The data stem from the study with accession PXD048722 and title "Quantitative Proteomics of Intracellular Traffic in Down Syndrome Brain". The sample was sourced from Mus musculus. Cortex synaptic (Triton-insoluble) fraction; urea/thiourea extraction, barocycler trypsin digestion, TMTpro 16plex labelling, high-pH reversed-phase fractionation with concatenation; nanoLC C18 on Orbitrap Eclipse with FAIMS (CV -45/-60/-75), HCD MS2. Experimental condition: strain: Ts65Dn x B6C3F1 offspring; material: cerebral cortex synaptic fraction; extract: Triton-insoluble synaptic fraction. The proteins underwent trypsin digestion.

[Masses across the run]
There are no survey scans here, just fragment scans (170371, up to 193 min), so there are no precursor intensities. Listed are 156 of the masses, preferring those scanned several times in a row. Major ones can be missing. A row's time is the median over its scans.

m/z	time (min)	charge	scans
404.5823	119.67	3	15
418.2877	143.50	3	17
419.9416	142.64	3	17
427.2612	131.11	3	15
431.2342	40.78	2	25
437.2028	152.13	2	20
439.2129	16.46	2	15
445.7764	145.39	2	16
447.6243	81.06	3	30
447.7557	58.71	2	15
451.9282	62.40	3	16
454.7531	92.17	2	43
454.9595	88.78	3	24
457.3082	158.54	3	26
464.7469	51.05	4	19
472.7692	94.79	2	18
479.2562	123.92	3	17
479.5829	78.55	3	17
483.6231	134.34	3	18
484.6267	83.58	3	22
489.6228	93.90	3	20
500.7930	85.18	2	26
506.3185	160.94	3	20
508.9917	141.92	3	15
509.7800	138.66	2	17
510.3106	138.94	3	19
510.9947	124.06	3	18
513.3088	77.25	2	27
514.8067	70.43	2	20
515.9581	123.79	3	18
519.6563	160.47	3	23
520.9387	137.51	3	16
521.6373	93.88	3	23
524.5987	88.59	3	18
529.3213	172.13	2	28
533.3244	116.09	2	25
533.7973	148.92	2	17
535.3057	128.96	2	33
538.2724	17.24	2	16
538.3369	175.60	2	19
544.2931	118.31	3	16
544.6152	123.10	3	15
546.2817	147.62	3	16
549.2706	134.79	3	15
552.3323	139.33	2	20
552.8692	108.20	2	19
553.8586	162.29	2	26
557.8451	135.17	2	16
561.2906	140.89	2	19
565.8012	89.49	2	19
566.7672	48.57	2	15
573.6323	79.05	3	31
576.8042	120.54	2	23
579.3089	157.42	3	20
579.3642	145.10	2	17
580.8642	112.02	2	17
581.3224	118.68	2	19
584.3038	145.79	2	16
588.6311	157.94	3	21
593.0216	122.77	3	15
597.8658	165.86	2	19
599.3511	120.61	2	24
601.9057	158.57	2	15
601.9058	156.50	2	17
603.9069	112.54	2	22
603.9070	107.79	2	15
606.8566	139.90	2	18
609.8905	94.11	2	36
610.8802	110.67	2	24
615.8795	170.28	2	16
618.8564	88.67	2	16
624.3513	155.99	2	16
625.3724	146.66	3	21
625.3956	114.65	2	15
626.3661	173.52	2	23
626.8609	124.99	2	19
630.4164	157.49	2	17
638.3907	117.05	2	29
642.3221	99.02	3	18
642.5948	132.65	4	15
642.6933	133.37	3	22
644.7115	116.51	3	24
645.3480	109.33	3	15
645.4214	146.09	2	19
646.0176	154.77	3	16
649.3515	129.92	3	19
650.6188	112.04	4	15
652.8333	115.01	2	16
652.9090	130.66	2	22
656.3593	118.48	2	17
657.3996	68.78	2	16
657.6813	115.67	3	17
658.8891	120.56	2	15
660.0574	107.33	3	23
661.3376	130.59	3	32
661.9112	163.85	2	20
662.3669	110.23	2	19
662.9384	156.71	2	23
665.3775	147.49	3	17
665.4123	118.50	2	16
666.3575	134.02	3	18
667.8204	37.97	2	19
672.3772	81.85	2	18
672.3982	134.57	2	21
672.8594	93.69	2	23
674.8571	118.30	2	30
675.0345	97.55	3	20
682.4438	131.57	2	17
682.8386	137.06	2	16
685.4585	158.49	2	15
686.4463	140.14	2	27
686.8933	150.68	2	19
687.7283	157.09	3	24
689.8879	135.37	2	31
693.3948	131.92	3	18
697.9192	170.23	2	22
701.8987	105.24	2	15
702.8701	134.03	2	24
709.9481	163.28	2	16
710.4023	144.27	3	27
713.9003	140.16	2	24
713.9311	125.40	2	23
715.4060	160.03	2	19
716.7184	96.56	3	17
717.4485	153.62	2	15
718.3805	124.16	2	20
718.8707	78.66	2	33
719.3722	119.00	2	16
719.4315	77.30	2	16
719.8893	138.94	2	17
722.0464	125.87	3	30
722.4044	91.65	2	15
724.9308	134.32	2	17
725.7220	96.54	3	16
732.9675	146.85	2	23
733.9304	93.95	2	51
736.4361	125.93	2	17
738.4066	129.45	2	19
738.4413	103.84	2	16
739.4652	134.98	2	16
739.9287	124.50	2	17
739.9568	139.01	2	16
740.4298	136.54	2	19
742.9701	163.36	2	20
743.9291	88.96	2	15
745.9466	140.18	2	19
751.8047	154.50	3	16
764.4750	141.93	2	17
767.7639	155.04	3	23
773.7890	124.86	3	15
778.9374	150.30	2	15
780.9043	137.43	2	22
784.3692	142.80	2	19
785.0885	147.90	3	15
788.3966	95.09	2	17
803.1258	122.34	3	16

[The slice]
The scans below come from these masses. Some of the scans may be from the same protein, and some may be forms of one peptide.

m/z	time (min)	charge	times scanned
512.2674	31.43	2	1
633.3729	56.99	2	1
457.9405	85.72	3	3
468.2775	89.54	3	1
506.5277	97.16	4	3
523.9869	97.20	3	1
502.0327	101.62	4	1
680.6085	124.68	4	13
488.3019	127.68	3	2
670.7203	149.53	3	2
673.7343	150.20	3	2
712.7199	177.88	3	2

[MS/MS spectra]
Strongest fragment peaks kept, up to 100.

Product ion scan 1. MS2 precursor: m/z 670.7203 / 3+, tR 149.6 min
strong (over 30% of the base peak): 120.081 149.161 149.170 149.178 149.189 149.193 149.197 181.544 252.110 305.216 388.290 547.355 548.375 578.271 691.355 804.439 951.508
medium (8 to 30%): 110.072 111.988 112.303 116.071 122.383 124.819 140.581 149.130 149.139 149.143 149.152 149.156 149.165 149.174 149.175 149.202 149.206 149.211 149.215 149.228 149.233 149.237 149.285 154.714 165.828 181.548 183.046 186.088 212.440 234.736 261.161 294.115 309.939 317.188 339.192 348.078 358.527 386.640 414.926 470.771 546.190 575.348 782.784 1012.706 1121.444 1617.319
Hits:
  HNPTGAILFLGQVNK[TMTpro]P (prob. 0.90)
Protein: Glia-derived nexin (Serpine2, Q07235)
Fragment ions: 110.072: H immonium | 116.071: y1+ | 120.081: F immonium | 252.110: b2+ | 305.216: intact tag | 548.375: y2+ | 578.271: b6+ | 691.355: b7+ | 804.439: b8+ | 951.508: b9+

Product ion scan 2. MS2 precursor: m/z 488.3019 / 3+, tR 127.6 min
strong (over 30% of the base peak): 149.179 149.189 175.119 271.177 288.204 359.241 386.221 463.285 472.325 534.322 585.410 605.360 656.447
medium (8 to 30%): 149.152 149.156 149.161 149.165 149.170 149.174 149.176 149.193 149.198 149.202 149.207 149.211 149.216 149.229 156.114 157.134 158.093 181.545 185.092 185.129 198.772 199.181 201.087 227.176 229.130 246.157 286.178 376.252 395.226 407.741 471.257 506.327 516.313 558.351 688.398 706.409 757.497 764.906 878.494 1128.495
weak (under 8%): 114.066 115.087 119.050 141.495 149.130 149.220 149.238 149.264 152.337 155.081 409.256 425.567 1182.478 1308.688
Hits:
  [TMTpro]-ASAATTAILIAR (prob. 0.99)
Protein: Glia-derived nexin (Serpine2, Q07235)
Fragment ions: 157.134: AI-CO internal | 158.093: y1-NH3+ | 175.119: y1+ | 185.129: AI internal | 199.181: IL-CO internal | 227.176: IL internal | 229.130: y2-NH3+ | 246.157: y2+ | 286.178: TAI internal | 359.241: y3+ | 376.252: b1+ | 463.285: b2+ | 472.325: y4+ | 506.327: a3+ | 516.313: b3-H2O+ | 534.322: b3+ | 585.410: y5+ | 605.360: b4+ | 656.447: y6+ | 688.398: b5-H2O+ | 706.409: b5+ | 757.497: y7+ | 878.494: b7+

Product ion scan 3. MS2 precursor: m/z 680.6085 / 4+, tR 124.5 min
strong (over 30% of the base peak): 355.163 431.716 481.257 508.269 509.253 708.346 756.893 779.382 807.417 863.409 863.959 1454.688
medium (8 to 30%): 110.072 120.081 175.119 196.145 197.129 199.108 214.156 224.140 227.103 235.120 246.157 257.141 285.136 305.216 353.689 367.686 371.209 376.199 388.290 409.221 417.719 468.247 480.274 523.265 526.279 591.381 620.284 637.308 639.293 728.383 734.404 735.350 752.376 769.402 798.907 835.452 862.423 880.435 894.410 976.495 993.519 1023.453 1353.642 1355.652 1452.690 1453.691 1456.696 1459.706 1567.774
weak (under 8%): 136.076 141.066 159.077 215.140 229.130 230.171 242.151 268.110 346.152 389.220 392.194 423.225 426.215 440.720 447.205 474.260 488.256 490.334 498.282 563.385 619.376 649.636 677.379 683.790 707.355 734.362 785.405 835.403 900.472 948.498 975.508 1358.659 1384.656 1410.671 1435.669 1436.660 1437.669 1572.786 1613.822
Hits:
  QLFHPEQLITGK[TMTpro]EDAANNYAR (prob. 0.99)
Protein: Tubulin alpha-1B chain (Tuba1b, P05213) (or a close relative)
Fragment ions: 110.072: H immonium | 120.081: F immonium | 136.076: Y immonium | 141.066: TG-H2O internal | 159.077: TG internal | 175.119: y1+ | 197.129: IT-H2O internal | 199.108: PE-CO internal | 214.156: a2+ | 215.140: IT internal | 224.140: b2-H2O+ | 227.103: PE internal | 229.130: y2-NH3+ | 235.120: HP internal | 242.151: b2+ | 246.157: y2+ | 257.141: FH-CO internal | 285.136: FH internal | 305.216: intact tag | 355.163: PEQ internal | 367.686: b6-H2O++ | 371.209: b3-H2O+ | 389.220: b3+ | 392.194: y3-NH3+ | 409.221: y3+ | 431.716: b7-H2O++ | 440.720: b7++ | 468.247: PEQL internal | 488.256: b8-H2O++ | 490.334: GK[TMTpro] internal | 498.282: a4+ | 508.269: b4-H2O+ | 509.253: b4-NH3+ | 523.265: y4+ | 526.279: b4+ | 591.381: TGK[TMTpro] internal | 619.376: GK[TMTpro]E internal | 620.284: y5-NH3+ | 637.308: y5+ | 677.379: K[TMTpro]ED internal | 708.346: y6+ | 728.383: y10++ | 734.362: b6-H2O+ | 734.404: GK[TMTpro]ED internal | 735.350: b6-NH3+ | 752.376: b6+ | 756.893: y11++ | 779.382: y7+ | 798.907: y12-NH3++ | 807.417: y12++ | 862.423: b7-H2O+ | 863.409: b7-NH3+ | 863.959: y13++ | 880.435: b7+ | 894.410: y8+ | 975.508: b8-H2O+ | 976.495: b8-NH3+ | 993.519: b8+ | 1023.453: y9+ | 1613.822: y12+

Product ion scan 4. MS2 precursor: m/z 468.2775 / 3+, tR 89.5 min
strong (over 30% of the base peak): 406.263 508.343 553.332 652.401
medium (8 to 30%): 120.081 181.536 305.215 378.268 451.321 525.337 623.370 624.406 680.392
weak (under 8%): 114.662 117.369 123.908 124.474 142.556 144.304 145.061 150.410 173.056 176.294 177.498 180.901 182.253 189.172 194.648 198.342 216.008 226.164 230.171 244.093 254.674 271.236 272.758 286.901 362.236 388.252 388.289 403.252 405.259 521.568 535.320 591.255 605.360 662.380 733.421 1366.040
Hits:
  [TMTpro]-TFVAGDGK[TMTpro] (prob. 0.99)
Protein: Glia-derived nexin (Serpine2, Q07235)
Fragment ions: 120.081: F immonium | 145.061: GD-CO internal | 173.056: GD internal | 226.164: y1++ | 244.093: AGD internal | 254.674: y2++ | 305.215: intact tag | 378.268: a1+ | 406.263: b1+ | 451.321: y1+ | 508.343: y2+ | 525.337: a2+ | 535.320: b2-H2O+ | 553.332: b2+ | 605.360: y3-H2O+ | 623.370: y3+ | 624.406: a3+ | 652.401: b3+ | 662.380: y4-H2O+ | 680.392: y4+ | 733.421: y5-H2O+

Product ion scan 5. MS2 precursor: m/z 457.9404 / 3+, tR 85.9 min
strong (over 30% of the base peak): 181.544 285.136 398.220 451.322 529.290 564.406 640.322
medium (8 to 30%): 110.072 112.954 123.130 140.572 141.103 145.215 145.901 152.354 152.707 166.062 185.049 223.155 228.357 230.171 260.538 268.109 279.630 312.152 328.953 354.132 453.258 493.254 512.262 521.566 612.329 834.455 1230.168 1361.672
Hits:
  FHINQPALK[TMTpro] (prob. 0.99)
Protein: Outer mitochondrial transmembrane helix translocase (Atad1, Q9D5T0)
Fragment ions: 110.072: H immonium | 285.136: b2+ | 312.152: b5-NH3++ | 398.220: b3+ | 451.322: y1+ | 493.254: HINQ internal | 512.262: b4+ | 564.406: y2+ | 612.329: a5+ | 640.322: b5+

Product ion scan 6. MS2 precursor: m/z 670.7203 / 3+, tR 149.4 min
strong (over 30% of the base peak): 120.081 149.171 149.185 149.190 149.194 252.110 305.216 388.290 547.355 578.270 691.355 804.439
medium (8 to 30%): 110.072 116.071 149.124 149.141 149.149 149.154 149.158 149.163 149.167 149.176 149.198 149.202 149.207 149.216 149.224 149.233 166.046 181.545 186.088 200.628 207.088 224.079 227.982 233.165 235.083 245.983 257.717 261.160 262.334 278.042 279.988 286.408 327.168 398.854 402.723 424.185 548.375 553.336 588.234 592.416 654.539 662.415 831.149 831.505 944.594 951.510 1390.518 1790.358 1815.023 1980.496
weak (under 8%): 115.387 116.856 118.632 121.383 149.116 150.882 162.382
Same precursor as scan 1 and at about the same time. Shared peaks include scan 1's b2+, b6+, b7+, b8+, b9+, y1+ and y2+.
Hits:
  HNPTGAILFLGQVNK[TMTpro]P (prob. 0.99)
Protein: Glia-derived nexin (Serpine2, Q07235)
Fragment ions: 110.072: H immonium | 116.071: y1+ | 120.081: F immonium | 235.083: b2-NH3+ | 252.110: b2+ | 305.216: intact tag | 327.168: PTGA internal | 402.723: b8++ | 548.375: y2+ | 553.336: PTGAIL internal | 578.270: b6+ | 662.415: y3+ | 691.355: b7+ | 804.439: b8+ | 831.505: y13++ | 951.510: b9+

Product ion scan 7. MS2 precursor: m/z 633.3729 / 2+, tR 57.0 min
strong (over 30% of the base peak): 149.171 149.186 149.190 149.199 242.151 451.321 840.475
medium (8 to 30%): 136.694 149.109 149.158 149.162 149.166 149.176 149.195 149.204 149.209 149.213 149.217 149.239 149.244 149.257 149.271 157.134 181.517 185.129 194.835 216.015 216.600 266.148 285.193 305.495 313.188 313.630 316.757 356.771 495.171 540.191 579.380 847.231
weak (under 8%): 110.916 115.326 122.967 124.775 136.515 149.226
Hits:
  AIGALSSSQK[TMTpro] (prob. 0.99)
Protein: Leucine zipper protein 1 (Luzp1, Q8R4U7)
Fragment ions: 157.134: a2+ | 185.129: b2+ | 242.151: b3+ | 285.193: a4+ | 313.188: b4+ | 451.321: y1+ | 579.380: y2+ | 840.475: y5+

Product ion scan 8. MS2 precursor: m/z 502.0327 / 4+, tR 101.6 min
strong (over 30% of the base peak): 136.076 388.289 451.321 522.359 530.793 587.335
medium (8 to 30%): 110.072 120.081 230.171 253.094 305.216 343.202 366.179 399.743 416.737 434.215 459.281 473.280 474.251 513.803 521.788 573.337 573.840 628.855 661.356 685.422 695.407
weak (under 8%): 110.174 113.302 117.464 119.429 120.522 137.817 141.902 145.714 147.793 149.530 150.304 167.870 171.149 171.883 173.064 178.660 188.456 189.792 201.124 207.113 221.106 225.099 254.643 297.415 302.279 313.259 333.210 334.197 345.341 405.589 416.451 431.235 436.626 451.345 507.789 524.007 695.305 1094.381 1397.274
Hits:
  LDHK[TMTpro]FDLM[Oxidation]YAK[TMTpro] (prob. 0.99)
Protein: Tubulin alpha-1B chain (Tuba1b, P05213) (or a close relative)
Fragment ions: 110.072: H immonium | 120.081: F immonium | 136.076: Y immonium | 201.124: a2+ | 225.099: DH-CO internal | 253.094: DH internal | 305.216: intact tag | 366.179: b3+ | 399.743: b4++ | 416.737: y4++ | 451.321: y1+ | 473.280: b5++ | 521.788: b6-H2O++ | 522.359: y2+ | 530.793: b6++ | 587.335: b7++ | 685.422: y3+ | 695.407: K[TMTpro]FD internal

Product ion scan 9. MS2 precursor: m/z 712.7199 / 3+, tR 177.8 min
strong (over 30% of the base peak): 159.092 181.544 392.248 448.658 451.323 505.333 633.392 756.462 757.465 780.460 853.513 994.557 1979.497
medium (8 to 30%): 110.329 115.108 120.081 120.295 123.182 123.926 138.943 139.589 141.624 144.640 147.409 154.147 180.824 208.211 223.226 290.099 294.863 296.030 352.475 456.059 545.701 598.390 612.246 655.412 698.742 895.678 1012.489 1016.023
Hits:
  [TMTpro]-SIQFVDWCPTGFK[TMTpro] (prob. 0.99)
Protein: Tubulin alpha-1B chain (Tuba1b, P05213) (or a close relative)
Fragment ions: 120.081: F immonium | 159.092: W immonium | 290.099: WC internal | 392.248: b1+ | 451.323: y1+ | 505.333: b2+ | 598.390: y2+ | 633.392: b3+ | 655.412: y3+ | 756.462: y4+ | 780.460: b4+ | 853.513: y5+ | 994.557: b6+

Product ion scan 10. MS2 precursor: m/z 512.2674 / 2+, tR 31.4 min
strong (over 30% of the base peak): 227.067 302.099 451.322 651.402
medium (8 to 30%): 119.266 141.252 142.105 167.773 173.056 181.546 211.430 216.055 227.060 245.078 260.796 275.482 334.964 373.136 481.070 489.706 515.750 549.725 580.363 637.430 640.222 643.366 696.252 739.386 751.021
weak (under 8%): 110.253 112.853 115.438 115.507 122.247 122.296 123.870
Hits:
  [Acetyl]-SDGAAEK[TMTpro] (prob. 0.99)
Protein: Serine/threonine-protein kinase WNK1 (Wnk1, P83741)
Fragment ions: 173.056: DG internal | 227.067: b2-H2O+ | 245.078: b2+ | 302.099: b3+ | 373.136: b4+ | 451.322: y1+ | 580.363: y2+ | 651.402: y3+

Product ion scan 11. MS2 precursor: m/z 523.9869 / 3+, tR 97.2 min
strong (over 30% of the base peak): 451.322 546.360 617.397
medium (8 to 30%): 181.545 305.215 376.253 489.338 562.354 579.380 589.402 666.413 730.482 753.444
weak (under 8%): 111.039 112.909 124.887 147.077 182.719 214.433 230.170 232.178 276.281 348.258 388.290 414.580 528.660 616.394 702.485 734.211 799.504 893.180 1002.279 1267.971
Against scan 7, this peptide measures about 304.21 Da heavier. The peaks in common include scan 7's y1+ and y2+. Moved by the same mass: scan 7's b2+ to 489.338, b3+ to 546.360, b4+ to 617.397.
Hits:
  [TMTpro]-AIGALSSSQK[TMTpro] (prob. 0.99)
Protein: Leucine zipper protein 1 (Luzp1, Q8R4U7)
Fragment ions: 305.215: intact tag | 348.258: a1+ | 376.253: b1+ | 451.322: y1+ | 489.338: b2+ | 546.360: b3+ | 562.354: y2-NH3+ | 579.380: y2+ | 589.402: a4+ | 617.397: b4+ | 666.413: y3+ | 702.485: a5+ | 730.482: b5+ | 753.444: y4+ | 799.504: b6-H2O+

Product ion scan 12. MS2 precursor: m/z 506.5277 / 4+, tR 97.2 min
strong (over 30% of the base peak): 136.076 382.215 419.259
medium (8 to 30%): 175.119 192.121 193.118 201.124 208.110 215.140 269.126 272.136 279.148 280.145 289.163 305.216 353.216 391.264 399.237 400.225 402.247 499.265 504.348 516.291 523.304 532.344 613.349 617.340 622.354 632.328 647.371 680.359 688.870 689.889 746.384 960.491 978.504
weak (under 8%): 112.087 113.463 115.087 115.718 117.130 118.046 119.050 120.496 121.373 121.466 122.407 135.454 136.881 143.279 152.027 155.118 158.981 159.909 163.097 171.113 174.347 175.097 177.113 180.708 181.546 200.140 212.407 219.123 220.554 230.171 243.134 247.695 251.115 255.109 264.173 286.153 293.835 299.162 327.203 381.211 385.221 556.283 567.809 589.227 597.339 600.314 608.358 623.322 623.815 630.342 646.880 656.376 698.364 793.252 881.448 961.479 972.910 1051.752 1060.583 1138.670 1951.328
Hits:
  [TMTpro]-NLDIERPTYTNLNR (prob. 0.99)
Protein: Tubulin alpha-1B chain (Tuba1b, P05213) (or a close relative)
Fragment ions: 112.087: R-NH3 immonium | 136.076: Y immonium | 175.119: y1+ | 215.140: IE-CO internal | 243.134: IE internal | 272.136: y2-NH3+ | 286.153: ER internal | 289.163: y2+ | 305.216: intact tag | 385.221: y3-NH3+ | 391.264: a1+ | 399.237: IER internal | 402.247: y3+ | 419.259: b1+ | 499.265: y4-NH3+ | 504.348: a2+ | 516.291: y4+ | 523.304: b6++ | 532.344: b2+ | 567.809: y9++ | 600.314: y5-NH3+ | 613.349: b8-H2O++ | 617.340: y5+ | 622.354: b8++ | 623.322: y10-H2O++ | 623.815: y10-NH3++ | 630.342: b3-NH3+ | 632.328: y10++ | 647.371: b3+ | 680.359: y11-NH3++ | 688.870: y11++ | 746.384: y12++ | 881.448: y7+ | 960.491: y8-H2O+ | 961.479: y8-NH3+ | 978.504: y8+

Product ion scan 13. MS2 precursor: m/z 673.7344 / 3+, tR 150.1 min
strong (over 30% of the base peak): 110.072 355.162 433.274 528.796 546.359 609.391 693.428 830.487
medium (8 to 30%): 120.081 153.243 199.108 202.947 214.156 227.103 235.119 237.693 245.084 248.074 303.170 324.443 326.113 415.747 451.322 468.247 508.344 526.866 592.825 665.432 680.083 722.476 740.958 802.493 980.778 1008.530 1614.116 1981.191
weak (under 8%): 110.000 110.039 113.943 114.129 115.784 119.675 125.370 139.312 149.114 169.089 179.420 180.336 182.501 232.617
Hits:
  [TMTpro]-QLFHPEQLITGK[TMTpro] (prob. 0.99)
Protein: Tubulin alpha-1B chain (Tuba1b, P05213) (or a close relative)
Fragment ions: 110.072: H immonium | 120.081: F immonium | 199.108: PE-CO internal | 227.103: PE internal | 235.119: HP internal | 355.162: PEQ internal | 415.747: b4++ | 433.274: b1+ | 451.322: y1+ | 468.247: PEQL internal | 508.344: y2+ | 528.796: b6++ | 546.359: b2+ | 592.825: b7++ | 609.391: y3+ | 665.432: a3+ | 693.428: b3+ | 722.476: y4+ | 802.493: a4+ | 830.487: b4+

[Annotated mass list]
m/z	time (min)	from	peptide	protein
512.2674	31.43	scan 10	[Acetyl]-SDGAAEK[TMTpro]	Wnk1
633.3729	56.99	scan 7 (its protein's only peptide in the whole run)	AIGALSSSQK[TMTpro]	Luzp1 (rests on one peptide)
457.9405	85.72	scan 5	FHINQPALK[TMTpro]	Atad1
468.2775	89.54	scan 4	[TMTpro]-TFVAGDGK[TMTpro]	Serpine2
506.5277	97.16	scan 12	[TMTpro]-NLDIERPTYTNLNR	Tuba1b (or a close relative)
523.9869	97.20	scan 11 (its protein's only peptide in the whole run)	[TMTpro]-AIGALSSSQK[TMTpro]	Luzp1 (rests on one peptide)
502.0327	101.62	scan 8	LDHK[TMTpro]FDLM[Oxidation]YAK[TMTpro]	Tuba1b (or a close relative)
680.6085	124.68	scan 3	QLFHPEQLITGK[TMTpro]EDAANNYAR	Tuba1b (or a close relative)
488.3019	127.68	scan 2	[TMTpro]-ASAATTAILIAR	Serpine2
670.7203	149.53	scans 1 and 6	HNPTGAILFLGQVNK[TMTpro]P	Serpine2
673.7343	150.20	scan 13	[TMTpro]-QLFHPEQLITGK[TMTpro]	Tuba1b (or a close relative)
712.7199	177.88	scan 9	[TMTpro]-SIQFVDWCPTGFK[TMTpro]	Tuba1b (or a close relative)

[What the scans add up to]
- Scans 1, 2, 4 and 6: 3 peptides of Glia-derived nexin (Serpine2, Q07235). These scans cover residues 206-213, 353-364 and 382-397 of its 397 residues.
- Scans 3, 8, 9, 12 and 13: 5 peptides of Tubulin alpha-1B chain (Tuba1b, P05213). These scans cover residues 85-105, 216-229, 340-352 and 391-401 of its 451 residues. Each could also come from a close relative.